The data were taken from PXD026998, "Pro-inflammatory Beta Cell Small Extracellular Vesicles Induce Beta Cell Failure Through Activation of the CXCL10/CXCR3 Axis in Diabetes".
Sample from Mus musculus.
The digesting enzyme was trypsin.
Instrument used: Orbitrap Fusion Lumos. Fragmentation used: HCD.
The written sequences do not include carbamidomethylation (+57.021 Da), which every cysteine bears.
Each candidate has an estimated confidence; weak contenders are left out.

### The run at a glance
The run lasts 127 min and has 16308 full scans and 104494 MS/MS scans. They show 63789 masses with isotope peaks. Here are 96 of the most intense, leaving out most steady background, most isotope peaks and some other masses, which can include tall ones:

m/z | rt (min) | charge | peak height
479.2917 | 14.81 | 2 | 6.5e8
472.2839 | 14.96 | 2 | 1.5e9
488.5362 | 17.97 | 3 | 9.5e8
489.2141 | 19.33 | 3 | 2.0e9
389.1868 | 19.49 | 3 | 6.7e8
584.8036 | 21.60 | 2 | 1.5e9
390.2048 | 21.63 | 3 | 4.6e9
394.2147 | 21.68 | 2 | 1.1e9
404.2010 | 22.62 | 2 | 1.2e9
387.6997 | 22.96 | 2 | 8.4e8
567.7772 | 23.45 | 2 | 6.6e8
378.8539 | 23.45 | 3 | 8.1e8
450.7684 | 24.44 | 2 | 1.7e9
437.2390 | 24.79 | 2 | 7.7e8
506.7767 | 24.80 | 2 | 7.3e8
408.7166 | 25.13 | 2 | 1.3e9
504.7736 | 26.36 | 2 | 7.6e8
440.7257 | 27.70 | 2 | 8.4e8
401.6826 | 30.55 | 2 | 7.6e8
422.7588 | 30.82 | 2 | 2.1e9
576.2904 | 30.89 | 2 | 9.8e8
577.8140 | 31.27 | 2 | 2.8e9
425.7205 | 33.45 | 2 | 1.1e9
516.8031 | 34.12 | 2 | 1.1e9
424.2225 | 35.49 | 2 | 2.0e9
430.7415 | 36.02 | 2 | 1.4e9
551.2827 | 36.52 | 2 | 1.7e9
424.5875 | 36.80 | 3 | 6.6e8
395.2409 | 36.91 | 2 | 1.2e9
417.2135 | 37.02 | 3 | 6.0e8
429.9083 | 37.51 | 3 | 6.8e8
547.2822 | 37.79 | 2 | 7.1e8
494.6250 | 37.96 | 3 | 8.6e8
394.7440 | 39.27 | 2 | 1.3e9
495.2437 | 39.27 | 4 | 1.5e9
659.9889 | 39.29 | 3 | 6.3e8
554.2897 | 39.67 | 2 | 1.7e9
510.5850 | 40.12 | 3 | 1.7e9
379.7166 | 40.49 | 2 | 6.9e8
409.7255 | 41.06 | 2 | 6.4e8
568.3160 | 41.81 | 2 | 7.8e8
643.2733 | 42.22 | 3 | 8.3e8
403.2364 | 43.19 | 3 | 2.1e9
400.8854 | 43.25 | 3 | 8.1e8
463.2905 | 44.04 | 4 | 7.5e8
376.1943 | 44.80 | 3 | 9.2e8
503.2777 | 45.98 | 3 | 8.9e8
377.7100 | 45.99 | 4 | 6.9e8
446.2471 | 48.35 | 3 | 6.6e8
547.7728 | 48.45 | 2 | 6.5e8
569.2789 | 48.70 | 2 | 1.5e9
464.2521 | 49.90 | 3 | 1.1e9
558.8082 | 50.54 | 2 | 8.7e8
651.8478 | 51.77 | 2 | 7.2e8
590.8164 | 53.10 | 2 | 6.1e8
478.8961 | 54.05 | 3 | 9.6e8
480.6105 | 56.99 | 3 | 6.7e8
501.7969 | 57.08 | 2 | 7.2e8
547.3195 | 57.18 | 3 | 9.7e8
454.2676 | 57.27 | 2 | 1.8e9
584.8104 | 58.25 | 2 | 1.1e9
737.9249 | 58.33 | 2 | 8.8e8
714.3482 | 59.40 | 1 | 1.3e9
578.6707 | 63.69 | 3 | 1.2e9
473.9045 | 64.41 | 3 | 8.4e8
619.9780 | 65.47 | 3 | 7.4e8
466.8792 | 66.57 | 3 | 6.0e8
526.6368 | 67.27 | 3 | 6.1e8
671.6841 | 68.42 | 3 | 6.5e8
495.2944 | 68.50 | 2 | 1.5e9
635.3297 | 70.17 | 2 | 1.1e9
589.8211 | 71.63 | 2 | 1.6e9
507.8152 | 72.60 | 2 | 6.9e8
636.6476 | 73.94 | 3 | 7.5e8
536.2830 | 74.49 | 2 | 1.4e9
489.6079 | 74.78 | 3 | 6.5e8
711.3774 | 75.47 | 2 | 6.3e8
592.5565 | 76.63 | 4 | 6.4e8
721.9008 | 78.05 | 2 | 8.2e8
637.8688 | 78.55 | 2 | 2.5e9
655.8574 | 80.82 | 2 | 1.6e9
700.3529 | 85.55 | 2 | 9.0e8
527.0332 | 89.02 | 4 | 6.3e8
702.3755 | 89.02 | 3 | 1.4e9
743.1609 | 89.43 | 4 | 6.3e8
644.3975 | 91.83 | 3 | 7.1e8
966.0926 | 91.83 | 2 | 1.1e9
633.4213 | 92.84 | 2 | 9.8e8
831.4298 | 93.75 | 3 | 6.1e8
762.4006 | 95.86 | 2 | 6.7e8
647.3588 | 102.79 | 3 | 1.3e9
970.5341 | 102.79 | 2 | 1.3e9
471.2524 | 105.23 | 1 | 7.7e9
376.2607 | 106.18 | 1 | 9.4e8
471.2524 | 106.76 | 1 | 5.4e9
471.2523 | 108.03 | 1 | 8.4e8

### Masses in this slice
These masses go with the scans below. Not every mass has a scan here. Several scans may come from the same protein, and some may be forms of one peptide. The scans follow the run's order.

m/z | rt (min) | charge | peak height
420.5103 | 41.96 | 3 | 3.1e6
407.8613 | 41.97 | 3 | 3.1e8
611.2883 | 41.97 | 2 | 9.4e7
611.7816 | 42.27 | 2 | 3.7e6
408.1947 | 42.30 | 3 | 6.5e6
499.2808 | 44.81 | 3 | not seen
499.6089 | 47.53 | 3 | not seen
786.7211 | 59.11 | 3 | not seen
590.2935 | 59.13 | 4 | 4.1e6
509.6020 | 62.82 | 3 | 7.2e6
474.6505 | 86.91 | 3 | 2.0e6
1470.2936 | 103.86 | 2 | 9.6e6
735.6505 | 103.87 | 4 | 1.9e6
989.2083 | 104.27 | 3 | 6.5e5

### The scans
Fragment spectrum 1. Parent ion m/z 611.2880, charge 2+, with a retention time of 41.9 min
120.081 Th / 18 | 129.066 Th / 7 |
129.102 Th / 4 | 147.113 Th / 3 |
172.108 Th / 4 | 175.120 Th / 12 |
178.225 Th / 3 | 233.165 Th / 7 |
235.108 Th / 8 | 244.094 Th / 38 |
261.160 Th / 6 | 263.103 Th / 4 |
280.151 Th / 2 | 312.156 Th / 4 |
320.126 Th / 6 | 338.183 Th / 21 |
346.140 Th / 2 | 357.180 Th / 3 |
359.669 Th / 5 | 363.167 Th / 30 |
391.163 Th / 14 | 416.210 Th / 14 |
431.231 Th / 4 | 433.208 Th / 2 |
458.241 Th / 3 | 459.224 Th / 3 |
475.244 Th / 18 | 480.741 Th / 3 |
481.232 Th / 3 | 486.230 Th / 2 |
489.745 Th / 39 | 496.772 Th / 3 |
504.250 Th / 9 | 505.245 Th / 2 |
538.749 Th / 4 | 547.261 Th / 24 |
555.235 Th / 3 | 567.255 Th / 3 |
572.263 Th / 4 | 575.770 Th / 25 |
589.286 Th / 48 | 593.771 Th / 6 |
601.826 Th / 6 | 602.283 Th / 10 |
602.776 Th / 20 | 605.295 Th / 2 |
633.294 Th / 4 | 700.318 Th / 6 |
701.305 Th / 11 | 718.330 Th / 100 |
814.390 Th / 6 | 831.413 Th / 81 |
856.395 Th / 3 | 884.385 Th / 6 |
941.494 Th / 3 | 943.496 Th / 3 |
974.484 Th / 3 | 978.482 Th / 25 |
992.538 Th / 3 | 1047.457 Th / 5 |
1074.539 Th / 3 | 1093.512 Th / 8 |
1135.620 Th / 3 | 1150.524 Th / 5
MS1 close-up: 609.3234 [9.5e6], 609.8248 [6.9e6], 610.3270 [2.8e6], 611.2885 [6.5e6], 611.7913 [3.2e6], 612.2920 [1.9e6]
Top hit: AGDFLENHYR
Posterior probability: 99%
Next best: none in contention
Ion assignments:
y5: 718.330
y6: 831.413
y4: 589.286
y7++: 489.745
b3: 244.094
a4: 363.167
y9++: 575.770
y7: 978.482
y8++: 547.261
y2: 338.183
parent-NH3++: 602.776
y3: 475.244
imm F: 120.081
b4: 391.163
y6++: 416.210
y1: 175.120
y5-NH3: 701.305
parent-H2O++: 602.283
b5: 504.250
DF-CO internal: 235.108
y8: 1093.512
b2: 129.066
FL-CO internal: 233.165
b8: 884.385
y6-NH3: 814.390
FL internal: 261.160
GDF internal: 320.126
y5-H2O: 700.318
b9: 1047.457
y5++: 359.669
y9: 1150.524
y8-NH3++: 538.749
y4-NH3: 572.263
DF internal: 263.103
b6: 633.294
y7-NH3++: 481.232
LEN internal: 357.180
a8: 856.395
y9-NH3++: 567.255
y7-H2O++: 480.741
GDFL internal: 433.208
a6: 605.295

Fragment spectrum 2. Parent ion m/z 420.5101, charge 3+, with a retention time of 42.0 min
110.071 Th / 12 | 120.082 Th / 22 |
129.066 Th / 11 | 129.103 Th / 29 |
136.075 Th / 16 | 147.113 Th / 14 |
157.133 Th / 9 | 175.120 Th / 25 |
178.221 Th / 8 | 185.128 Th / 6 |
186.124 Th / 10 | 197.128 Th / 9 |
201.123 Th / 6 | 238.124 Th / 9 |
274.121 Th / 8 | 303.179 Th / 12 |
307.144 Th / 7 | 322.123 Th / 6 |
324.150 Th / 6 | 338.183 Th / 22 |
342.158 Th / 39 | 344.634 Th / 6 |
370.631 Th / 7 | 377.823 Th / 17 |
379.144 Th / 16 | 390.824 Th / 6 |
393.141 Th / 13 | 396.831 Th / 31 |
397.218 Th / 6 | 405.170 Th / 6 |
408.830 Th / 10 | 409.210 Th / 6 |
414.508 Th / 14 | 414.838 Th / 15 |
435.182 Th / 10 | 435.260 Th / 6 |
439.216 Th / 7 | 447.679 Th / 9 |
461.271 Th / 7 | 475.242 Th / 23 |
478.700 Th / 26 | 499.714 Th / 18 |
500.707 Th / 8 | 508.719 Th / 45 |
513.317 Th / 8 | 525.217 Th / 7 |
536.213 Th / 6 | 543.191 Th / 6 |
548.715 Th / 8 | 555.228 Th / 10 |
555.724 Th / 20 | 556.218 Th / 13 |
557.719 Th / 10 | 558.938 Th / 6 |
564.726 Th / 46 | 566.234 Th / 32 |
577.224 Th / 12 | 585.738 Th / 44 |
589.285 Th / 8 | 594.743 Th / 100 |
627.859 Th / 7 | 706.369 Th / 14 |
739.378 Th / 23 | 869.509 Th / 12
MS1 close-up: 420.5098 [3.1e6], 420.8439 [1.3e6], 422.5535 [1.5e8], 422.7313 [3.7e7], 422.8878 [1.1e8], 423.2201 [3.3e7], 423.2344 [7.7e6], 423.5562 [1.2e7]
Compared with scan 1, the neutral mass is about 37.95 Da heavier. The peaks in common include scan 1's b2, y1, y2, y3 and y4. Shifted by that mass, divided by the ion's charge: that scan's y6++ to 435.182, y7++ to 508.719, y8++ to 566.234, y9++ to 594.743.
Top hit: AGDFLENHYR and a calcium ion in place of two protons (+37.947 Da), position not fixed by the fragments
Posterior probability: 90%
Next best: none in contention
Ion assignments:
y9++: 594.743
y7++: 508.719
y9-H2O++: 585.738
y8++: 566.234
y9+++: 396.831
y1: 175.120
y3: 475.242
y2: 338.183
imm F: 120.082
y7-H2O++: 499.714
y8+++: 377.823
imm Y: 136.075
parent-NH3+++: 414.838
parent-H2O+++: 414.508
imm H: 110.071
b2: 129.066
y6++: 435.182
y8-NH3++: 557.719
y3++: 238.124
y4: 589.285

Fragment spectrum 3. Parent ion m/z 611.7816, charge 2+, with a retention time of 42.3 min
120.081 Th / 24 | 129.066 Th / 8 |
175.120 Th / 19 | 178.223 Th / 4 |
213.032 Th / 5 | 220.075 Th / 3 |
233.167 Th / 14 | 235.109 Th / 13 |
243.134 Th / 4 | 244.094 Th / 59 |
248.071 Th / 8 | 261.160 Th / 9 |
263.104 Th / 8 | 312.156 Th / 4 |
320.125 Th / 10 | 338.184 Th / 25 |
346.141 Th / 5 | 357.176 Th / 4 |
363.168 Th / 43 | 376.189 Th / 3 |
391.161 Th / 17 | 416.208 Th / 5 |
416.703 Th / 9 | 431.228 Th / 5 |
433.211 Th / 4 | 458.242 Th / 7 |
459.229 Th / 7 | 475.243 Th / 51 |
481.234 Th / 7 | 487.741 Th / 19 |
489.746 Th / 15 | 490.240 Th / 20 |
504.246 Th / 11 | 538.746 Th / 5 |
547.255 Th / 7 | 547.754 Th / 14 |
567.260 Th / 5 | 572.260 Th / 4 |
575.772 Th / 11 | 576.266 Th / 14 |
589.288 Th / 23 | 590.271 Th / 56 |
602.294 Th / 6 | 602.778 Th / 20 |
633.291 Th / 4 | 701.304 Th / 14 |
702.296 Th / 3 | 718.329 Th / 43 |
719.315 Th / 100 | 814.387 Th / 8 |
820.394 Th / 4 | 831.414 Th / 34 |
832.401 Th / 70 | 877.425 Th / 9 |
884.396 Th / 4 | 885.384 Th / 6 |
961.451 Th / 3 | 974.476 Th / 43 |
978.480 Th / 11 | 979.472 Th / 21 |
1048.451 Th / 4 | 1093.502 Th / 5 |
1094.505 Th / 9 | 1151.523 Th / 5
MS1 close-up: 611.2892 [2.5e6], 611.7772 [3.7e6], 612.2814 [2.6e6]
Against scan 1, the neutral mass is about 0.99 Da heavier. The peaks in common include scan 1's b2, b3, b4, b5, b6, y1, y2 and y3. Shifted by that mass: scan 1's b8 to 885.384, b9 to 1048.451, y4 to 590.271, y5 to 719.315, y6 to 832.401.
Top hit: AGDFLEN(+0.98)HYR
Posterior probability: 98%
Next best: none in contention
Ion assignments:
y5: 719.315
y6: 832.401
b3: 244.094
y4: 590.271
y3: 475.243
a4: 363.168
y2: 338.184
imm F: 120.081
y7: 979.472
y7++: 490.240
parent-H2O++: 602.778
y1: 175.120
b4: 391.161
y5-H2O: 701.304
FL-CO internal: 233.167
y8++: 547.754
y9++: 576.266
DF-CO internal: 235.109
b5: 504.246
GDF internal: 320.125
FL internal: 261.160
y8: 1094.505
y6++: 416.703
y6-H2O: 814.387
b2: 129.066
DF internal: 263.104
y7-H2O++: 481.234
b8: 885.384
y8-H2O++: 538.746
y9: 1151.523
y9-H2O++: 567.260
b6: 633.291
y4-H2O: 572.260
GDFL internal: 433.211
b9: 1048.451
LE internal: 243.134
y7-H2O: 961.451
DFL internal: 376.189
y5-NH3: 702.296

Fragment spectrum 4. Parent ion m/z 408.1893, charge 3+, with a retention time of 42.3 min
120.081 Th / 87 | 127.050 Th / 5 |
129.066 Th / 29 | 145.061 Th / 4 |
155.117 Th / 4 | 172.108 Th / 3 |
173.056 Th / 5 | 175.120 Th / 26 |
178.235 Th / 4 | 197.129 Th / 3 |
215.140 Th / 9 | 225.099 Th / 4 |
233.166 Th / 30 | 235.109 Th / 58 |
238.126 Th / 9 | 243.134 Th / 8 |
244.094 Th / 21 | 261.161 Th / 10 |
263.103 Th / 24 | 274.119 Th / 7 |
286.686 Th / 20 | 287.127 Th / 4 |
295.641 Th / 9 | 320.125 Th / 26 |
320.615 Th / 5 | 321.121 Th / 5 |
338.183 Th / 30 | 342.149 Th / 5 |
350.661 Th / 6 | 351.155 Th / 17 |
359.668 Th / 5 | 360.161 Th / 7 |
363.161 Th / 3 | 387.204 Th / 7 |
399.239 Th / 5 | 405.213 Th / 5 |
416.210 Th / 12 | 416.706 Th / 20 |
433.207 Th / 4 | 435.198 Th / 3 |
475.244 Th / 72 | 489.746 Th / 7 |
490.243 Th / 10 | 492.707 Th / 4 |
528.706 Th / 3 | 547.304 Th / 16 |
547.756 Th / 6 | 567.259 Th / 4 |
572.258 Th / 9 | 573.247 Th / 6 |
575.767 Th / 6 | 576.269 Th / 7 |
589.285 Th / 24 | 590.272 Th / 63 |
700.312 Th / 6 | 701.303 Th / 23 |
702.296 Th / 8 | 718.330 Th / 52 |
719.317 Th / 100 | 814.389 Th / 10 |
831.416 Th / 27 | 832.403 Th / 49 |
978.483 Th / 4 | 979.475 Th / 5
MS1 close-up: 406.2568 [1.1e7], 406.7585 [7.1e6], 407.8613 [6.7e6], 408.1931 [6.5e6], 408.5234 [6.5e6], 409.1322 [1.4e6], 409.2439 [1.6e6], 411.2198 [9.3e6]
Same neutral mass as scan 3, in a different charge state and at about the same time. The peaks in common include scan 3's y4, y5, y6, y6++, y7, y7++, y8++ and y9++.
Top hit: AGDFLEN(+0.98)HYR
Posterior probability: 99%
Next best: none in contention
Ion assignments:
y5: 719.317
imm F: 120.081
y3: 475.244
y4: 590.272
DF-CO internal: 235.109
y6: 832.403
y2: 338.183
FL-CO internal: 233.166
b2: 129.066
y1: 175.120
GDF internal: 320.125
DF internal: 263.103
y5-H2O: 701.303
b3: 244.094
y6++: 416.706
y5-H2O++: 351.155
y7++: 490.243
FL internal: 261.161
y6-H2O: 814.389
LE-CO internal: 215.140
y4++: 295.641
y4-H2O: 572.258
y3++: 238.126
y5-NH3: 702.296
LE internal: 243.134
y5++: 360.161
y9++: 576.269
y4-NH3: 573.247
y8++: 547.756
y7: 979.475
GD internal: 173.056
GD-CO internal: 145.061
y4-NH3++: 287.127
y9-H2O++: 567.259

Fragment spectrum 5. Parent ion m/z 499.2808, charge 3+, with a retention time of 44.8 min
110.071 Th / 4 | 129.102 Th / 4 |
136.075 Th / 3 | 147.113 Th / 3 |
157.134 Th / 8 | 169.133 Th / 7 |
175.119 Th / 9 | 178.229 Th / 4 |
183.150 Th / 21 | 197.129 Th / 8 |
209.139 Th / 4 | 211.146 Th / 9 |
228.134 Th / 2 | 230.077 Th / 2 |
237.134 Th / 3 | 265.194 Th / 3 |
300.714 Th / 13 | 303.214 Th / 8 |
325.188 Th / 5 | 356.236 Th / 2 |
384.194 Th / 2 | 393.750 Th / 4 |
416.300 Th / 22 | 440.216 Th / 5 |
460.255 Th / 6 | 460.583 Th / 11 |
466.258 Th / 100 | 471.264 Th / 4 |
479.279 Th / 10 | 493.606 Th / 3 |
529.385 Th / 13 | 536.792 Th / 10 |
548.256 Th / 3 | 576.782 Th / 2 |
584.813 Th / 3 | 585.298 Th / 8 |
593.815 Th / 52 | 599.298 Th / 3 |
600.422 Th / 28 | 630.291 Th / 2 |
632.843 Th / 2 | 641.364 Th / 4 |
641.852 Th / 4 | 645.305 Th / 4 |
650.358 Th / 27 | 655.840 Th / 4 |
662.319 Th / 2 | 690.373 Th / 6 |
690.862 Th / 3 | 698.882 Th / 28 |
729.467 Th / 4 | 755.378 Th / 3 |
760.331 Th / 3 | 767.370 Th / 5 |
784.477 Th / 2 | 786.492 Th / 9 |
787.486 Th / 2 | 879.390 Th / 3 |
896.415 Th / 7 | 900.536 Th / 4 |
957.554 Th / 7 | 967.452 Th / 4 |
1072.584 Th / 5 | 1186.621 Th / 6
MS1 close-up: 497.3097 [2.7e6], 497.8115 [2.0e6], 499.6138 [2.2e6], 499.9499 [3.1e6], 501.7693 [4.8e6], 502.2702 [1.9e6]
Top hit: VPINDGNGEAILKR
Posterior probability: 99%
Next best: none in contention
Ion assignments:
y13+++: 466.258
y11++: 593.815
y13++: 698.882
y5: 600.422
y12++: 650.358
y3: 416.300
PI-CO internal: 183.150
y4: 529.385
y5++: 300.714
y9++: 479.279
y10++: 536.792
y7: 786.492
PI internal: 211.146
y1: 175.119
y11-NH3++: 585.298
b2: 197.129
y2: 303.214
a2: 169.133
b9: 896.415
y9: 957.554
y11: 1186.621
y13-NH3++: 690.373
PIND internal: 440.216
y10: 1072.584
PIN internal: 325.188
b8: 767.370
y6: 729.467
b10: 967.452
y8: 900.536
y12-NH3++: 641.852
y7++: 393.750
y4++: 265.194
b9-NH3: 879.390
parent-NH3+++: 493.606
y11-H2O++: 584.813
ND internal: 230.077
y6-H2O++: 356.236
IN internal: 228.134

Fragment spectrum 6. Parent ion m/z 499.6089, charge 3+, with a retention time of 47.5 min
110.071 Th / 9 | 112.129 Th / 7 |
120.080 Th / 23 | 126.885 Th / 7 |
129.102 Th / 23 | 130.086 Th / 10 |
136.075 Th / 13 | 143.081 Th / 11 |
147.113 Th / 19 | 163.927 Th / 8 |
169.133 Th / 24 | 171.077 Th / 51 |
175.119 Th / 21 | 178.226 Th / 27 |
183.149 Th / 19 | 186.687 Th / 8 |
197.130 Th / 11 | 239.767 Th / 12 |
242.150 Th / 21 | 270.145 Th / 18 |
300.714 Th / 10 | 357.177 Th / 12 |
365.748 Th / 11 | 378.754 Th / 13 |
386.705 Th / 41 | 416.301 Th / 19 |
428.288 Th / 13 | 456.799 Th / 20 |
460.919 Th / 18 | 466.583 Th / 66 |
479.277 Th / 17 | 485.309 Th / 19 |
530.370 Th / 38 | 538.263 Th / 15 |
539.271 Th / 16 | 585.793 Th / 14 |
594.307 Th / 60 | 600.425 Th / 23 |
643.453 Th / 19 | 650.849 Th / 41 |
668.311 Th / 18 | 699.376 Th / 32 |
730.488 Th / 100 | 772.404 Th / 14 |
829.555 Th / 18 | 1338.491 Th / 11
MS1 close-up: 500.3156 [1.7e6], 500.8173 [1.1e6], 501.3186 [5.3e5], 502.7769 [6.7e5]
Relative to scan 5, the neutral mass is about 0.98 Da heavier. Shared peaks include that scan's b2, y1, y3, y5, y5++ and y9++. Shifted by that mass, divided by the ion's charge: scan 5's y11++ to 594.307, y12++ to 650.849, y13++ to 699.376, y13+++ to 466.583.
Top hit: VPIN(+0.98)DGNGEAILKR
Posterior probability: 70%
Next best: VPINDGN(+0.98)GEAILKR (confidence 25%)
Localization is not certain.
Ion assignments (top candidate):
y13+++: 466.583
y11++: 594.307
y12++: 650.849
y13++: 699.376
a2: 169.133
y5: 600.425
y1: 175.119
y3: 416.301
y9++: 479.277
y11-NH3++: 585.793
b2: 197.130
y5++: 300.714

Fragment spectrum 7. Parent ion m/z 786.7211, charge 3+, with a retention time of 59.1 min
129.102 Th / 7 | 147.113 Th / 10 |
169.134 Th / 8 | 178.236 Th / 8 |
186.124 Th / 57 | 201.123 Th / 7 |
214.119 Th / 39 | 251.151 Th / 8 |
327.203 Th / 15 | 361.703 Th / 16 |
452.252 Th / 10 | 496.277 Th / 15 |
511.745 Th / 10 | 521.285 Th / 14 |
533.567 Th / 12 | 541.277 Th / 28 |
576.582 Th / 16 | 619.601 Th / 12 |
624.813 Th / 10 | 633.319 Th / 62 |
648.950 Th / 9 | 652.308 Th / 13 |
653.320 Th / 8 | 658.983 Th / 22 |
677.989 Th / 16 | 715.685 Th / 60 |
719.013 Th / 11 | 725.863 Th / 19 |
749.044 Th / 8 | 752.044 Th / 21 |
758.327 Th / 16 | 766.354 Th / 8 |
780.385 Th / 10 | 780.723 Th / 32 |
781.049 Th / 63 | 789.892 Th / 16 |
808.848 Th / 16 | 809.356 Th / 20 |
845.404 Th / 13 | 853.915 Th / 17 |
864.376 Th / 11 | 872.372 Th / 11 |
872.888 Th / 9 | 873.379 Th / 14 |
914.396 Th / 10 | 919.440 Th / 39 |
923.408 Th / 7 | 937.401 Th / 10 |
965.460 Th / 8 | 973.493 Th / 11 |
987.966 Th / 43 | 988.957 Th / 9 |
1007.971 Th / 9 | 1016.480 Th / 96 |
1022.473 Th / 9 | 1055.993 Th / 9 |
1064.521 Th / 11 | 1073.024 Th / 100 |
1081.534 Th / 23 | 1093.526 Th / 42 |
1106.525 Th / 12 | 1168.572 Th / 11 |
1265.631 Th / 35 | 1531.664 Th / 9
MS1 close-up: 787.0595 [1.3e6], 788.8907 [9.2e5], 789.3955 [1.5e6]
Top hit: NVLGHMQQGGAPSPFDRNFGTK
Posterior probability: 99%
Next best: none in contention
From: ATP-dependent 6-phosphofructokinase, platelet type (Pfkp, Q9WUA3)
Ion assignments:
y20++: 1073.024
y19++: 1016.480
parent-NH3+++: 781.049
y11++: 633.319
y20+++: 715.685
a2: 186.124
y18++: 987.966
b11: 1093.526
y17++: 919.440
b2: 214.119
y11: 1265.631
parent-H2O+++: 780.723
y9++: 541.277
y9: 1081.534
y14++: 725.863
y16++: 853.915
y15++: 789.892
y19+++: 677.989
y6++: 361.703
b3: 327.203
b5: 521.285
y16-NH3++: 845.404
b21++: 1106.525
y9-NH3: 1064.521
y10: 1168.572
y11-NH3++: 624.813
y4: 452.252
b7: 780.385
b10++: 511.745
y1: 147.113
y19-NH3++: 1007.971
b20++: 1055.993
b9: 965.460
y1-H2O: 129.102

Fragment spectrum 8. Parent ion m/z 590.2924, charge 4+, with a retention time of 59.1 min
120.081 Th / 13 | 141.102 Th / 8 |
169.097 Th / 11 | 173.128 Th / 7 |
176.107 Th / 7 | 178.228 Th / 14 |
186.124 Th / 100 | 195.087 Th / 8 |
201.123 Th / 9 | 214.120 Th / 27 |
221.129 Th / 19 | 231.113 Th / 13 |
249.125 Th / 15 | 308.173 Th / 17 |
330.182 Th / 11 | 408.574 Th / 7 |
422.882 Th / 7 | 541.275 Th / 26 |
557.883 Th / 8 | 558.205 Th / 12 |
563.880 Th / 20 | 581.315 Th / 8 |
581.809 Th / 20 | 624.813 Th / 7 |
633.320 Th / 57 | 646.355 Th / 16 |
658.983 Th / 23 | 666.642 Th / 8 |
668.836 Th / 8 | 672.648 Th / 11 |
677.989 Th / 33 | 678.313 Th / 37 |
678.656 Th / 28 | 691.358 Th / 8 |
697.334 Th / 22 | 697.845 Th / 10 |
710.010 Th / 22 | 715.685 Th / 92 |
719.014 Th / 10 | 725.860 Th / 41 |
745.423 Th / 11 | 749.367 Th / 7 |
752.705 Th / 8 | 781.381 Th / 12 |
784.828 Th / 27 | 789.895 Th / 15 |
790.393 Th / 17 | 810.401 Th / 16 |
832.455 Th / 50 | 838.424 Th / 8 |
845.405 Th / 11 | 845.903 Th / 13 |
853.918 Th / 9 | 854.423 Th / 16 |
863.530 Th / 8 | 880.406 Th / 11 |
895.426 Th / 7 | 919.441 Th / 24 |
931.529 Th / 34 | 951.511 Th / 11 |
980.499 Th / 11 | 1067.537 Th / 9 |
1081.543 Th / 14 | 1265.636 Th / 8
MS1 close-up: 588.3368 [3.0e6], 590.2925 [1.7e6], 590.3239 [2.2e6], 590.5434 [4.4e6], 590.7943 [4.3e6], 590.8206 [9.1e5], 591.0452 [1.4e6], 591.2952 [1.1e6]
Same neutral mass as scan 7, in a different charge state and at about the same time. Shared peaks include that scan's y11, y11++, y14++, y15++, y16++, y17++, y19+++ and y20+++.
Top hit: NVLGHMQQGGAPSPFDRNFGTK
Posterior probability: 99%
Next best: none in contention
From: ATP-dependent 6-phosphofructokinase, platelet type (Pfkp, Q9WUA3)
Ion assignments:
a2: 186.124
y20+++: 715.685
y11++: 633.320
y14++: 725.860
y19+++: 677.989
b2: 214.120
y9++: 541.275
y17++: 919.441
y18+++: 658.983
y15++ isotope: 790.393
LGH internal: 308.173
y16++ isotope: 854.423
y15++: 789.895
y9: 1081.543
imm F: 120.081
y16-NH3++ isotope: 845.903
y15-NH3++: 781.381
AP internal: 169.097
y16-NH3++: 845.405
y16++: 853.918
y12++: 668.836
GH internal: 195.087
y11: 1265.636
AP-CO internal: 141.102
y11-NH3++: 624.813
Likely interfering peptide: FTVSVNVAAGSK [z=2] - b2 249.125, y7 646.355, y8 745.423, y9 832.455, y10 931.529

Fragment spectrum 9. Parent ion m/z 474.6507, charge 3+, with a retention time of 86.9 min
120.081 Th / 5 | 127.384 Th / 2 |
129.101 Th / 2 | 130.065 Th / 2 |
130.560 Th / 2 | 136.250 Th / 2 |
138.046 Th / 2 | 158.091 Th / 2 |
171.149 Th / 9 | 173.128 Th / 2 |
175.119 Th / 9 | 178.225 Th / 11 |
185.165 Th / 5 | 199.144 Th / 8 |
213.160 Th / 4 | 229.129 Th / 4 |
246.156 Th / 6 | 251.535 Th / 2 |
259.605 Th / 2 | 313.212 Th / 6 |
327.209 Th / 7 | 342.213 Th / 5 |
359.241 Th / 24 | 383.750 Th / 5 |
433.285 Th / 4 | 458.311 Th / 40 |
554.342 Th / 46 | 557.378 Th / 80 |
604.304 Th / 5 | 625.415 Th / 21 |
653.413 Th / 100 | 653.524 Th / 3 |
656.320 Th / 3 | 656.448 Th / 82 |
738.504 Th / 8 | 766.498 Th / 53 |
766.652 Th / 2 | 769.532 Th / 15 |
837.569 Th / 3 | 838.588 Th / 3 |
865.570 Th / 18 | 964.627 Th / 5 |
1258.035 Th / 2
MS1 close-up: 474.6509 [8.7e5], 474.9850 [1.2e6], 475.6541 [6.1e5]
Top hit: RLLGNVLVVVLAR
Posterior probability: 99%
Next best: none in contention
Ion assignments:
b6: 653.413
y6: 656.448
y5: 557.378
b7: 766.498
b5: 554.342
y4: 458.311
y3: 359.241
a6: 625.415
b8: 865.570
y7: 769.532
y1: 175.119
VV-CO internal: 171.149
a7: 738.504
VV internal: 199.144
b6++: 327.209
y2: 246.156
b7++: 383.750
b9: 964.627
VL-CO internal: 185.165
y3-NH3: 342.213
b8++: 433.285
VL internal: 213.160
y2-NH3: 229.129
a8: 837.569
y1-NH3: 158.091

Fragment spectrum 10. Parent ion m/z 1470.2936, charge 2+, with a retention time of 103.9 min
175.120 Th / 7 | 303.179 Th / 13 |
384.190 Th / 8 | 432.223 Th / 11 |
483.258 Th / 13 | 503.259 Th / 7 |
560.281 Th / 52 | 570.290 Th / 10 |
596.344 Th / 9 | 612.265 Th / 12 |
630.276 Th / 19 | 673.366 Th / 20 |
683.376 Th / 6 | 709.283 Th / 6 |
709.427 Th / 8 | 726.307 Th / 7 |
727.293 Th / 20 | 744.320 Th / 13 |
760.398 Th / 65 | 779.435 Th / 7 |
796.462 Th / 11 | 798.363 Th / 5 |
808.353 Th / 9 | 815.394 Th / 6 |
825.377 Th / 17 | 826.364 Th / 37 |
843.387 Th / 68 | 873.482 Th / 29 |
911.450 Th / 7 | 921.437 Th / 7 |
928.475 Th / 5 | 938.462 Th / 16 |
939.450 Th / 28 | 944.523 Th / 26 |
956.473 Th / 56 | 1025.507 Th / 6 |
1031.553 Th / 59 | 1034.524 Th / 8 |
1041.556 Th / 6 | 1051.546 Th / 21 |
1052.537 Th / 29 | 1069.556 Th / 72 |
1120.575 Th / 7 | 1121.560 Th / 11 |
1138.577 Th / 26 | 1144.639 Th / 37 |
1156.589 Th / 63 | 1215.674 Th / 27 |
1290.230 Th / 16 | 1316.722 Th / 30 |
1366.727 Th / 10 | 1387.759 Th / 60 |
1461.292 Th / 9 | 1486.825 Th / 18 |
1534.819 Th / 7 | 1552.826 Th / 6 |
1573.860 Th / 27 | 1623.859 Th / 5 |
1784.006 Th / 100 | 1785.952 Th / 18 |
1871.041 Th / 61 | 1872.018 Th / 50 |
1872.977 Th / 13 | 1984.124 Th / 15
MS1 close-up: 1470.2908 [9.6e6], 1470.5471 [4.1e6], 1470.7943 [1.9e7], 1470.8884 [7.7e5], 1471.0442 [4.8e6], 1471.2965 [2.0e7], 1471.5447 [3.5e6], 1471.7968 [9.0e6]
Top hit: SGESPTANVLLSPLSVATALSALSLGAEQR
Posterior probability: 99%
Next best: none in contention
Ion assignments:
y18: 1784.006
b11: 1069.556
b9: 843.387
y7: 760.398
b12: 1156.589
y19: 1871.041
y14: 1387.759
y10: 1031.553
b10: 956.473
y5: 560.281
y11: 1144.639
b9-NH3: 826.364
y13: 1316.722
y8: 873.482
b11-NH3: 1052.537
b10-NH3: 939.450
y12: 1215.674
y16: 1573.860
b12-H2O: 1138.577
y9: 944.523
b11-H2O: 1051.546
y6: 673.366
b8-NH3: 727.293
b7: 630.276
y15: 1486.825
b9-H2O: 825.377
y26++: 1290.230
b10-H2O: 938.462
y20: 1984.124
b8: 744.320
PTANV internal: 483.258
y2: 303.179
b7-H2O: 612.265
y3: 432.223
b14: 1366.727
parent-H2O++: 1461.292
PTANVL internal: 596.344
PTAN internal: 384.190
b8-H2O: 726.307
y1: 175.120
y4: 503.259
b16-H2O: 1534.819
a11: 1041.556
b16: 1552.826
a9: 815.394
b17: 1623.859
a10: 928.475

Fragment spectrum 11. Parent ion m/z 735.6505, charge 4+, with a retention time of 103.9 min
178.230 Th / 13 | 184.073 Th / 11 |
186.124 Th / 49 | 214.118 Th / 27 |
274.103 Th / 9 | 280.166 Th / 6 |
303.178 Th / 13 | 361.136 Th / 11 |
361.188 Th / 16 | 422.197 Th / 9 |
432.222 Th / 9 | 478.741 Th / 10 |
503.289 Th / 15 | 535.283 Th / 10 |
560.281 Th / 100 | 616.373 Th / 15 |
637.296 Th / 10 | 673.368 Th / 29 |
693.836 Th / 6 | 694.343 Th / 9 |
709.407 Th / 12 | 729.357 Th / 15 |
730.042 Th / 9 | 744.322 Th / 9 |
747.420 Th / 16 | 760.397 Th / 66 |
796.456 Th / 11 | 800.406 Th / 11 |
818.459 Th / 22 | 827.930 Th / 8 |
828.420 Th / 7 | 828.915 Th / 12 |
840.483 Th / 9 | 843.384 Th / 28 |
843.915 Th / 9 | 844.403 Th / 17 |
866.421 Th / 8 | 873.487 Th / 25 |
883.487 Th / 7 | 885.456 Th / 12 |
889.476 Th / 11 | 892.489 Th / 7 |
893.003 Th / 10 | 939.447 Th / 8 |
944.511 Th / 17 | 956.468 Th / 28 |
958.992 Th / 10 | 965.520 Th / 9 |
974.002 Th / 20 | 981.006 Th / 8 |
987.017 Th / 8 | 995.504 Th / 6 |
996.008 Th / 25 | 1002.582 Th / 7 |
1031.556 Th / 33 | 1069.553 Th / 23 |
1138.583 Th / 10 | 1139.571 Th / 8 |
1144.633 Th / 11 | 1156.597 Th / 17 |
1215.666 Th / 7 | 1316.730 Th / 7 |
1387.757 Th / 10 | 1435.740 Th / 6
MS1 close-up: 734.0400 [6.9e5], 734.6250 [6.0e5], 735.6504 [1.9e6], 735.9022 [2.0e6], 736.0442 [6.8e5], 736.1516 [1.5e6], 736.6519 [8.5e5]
The same neutral mass as scan 10, in a different charge state and at about the same time. The peaks in common include scan 10's y7, y8, y9, y10, y11, y12, y13 and y14.
Top hit: SGESPTANVLLSPLSVATALSALSLGAEQR
Posterior probability: 99%
Next best: none in contention
Ion assignments:
y5: 560.281
y7: 760.397
NV-CO internal: 186.124
y10: 1031.556
y6: 673.368
b9: 843.384
b10: 956.468
NV internal: 214.118
y8: 873.487
b11: 1069.553
b12: 1156.597
y9: 944.511
y2: 303.178
y11: 1144.633
b4: 361.136
b12-H2O: 1138.583
y14: 1387.757
y3: 432.222
b8: 744.322
b3: 274.103
b10-NH3: 939.447
b12-NH3: 1139.571
y12: 1215.666
y13: 1316.730
y18-H2O++: 883.487
y18++: 892.489
b15-H2O: 1435.740

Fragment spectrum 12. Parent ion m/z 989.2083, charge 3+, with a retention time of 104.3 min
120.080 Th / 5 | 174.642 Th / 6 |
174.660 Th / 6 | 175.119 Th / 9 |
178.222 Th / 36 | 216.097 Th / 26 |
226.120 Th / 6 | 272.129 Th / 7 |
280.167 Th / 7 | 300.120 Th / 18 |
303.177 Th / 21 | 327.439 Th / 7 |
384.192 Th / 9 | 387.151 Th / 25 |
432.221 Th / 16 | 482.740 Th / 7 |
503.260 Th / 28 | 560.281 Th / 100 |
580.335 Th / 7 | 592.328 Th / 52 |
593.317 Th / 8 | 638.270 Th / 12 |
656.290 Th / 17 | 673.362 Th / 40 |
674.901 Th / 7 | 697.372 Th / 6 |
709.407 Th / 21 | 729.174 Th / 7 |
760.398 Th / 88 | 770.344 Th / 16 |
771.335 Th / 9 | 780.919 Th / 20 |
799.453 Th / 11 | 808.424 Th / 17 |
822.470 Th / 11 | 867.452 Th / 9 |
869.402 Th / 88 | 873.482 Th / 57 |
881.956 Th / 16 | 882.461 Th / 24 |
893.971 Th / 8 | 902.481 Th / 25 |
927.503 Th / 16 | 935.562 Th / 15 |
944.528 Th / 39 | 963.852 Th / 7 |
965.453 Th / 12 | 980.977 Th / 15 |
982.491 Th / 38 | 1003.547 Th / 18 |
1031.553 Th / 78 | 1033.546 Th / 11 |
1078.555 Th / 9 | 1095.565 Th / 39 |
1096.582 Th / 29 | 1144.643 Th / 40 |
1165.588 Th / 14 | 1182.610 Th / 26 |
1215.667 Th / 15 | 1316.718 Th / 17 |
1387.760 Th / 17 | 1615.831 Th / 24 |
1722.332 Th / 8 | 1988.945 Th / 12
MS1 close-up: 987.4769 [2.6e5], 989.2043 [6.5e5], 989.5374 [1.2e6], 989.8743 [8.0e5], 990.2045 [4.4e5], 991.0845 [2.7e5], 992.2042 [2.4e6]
Compared with scan 11, the neutral mass is about 26.03 Da heavier. Recurring here: that scan's y7, y8, y9, y10, y11, y12, y13 and y14. Moved by the same mass: scan 11's b8 to 770.344, b9 to 869.402, b10 to 982.491, b11 to 1095.565, b12 to 1182.610.
Top hit: (+26.02)-SGESPTANVLLSPLSVATALSALSLGAEQR
Posterior probability: 75%
Next best: something else (confidence 25%)
Ion assignments:
y5: 560.281
b9: 869.402
y7: 760.398
y10: 1031.553
y8: 873.482
y6: 673.362
y11: 1144.643
y9: 944.528
b11: 1095.565
b10: 982.491
y4: 503.260
b12: 1182.610
b4: 387.151
y2: 303.177
b3: 300.120
y14: 1387.760
y13: 1316.718
b7: 656.290
y3: 432.221
b8: 770.344
y9-NH3: 927.503
y12: 1215.667
b12-NH3: 1165.588
b7-H2O: 638.270
b10-NH3: 965.453
y1: 175.119
b11-NH3: 1078.555
PTAN internal: 384.192
a3: 272.129

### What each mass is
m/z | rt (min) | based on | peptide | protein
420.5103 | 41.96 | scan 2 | AGDFLENHYR plus a calcium ion in place of two protons (+37.947 Da), site not determined | -
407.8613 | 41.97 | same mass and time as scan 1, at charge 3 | AGDFLENHYR | -
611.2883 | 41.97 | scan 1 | AGDFLENHYR | -
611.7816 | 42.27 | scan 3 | AGDFLEN(+0.98)HYR | -
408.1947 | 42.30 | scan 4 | AGDFLEN(+0.98)HYR | -
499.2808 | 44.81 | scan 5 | VPINDGNGEAILKR | -
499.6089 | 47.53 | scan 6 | VPIN(+0.98)DGNGEAILKR (site uncertain) | -
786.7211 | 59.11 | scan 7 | NVLGHMQQGGAPSPFDRNFGTK | Pfkp
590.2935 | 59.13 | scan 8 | NVLGHMQQGGAPSPFDRNFGTK | Pfkp
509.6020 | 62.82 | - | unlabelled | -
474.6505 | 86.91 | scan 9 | RLLGNVLVVVLAR | -
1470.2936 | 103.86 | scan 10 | SGESPTANVLLSPLSVATALSALSLGAEQR | -
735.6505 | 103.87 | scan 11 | SGESPTANVLLSPLSVATALSALSLGAEQR | -
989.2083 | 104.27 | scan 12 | (+26.02)-SGESPTANVLLSPLSVATALSALSLGAEQR (uncertain) | -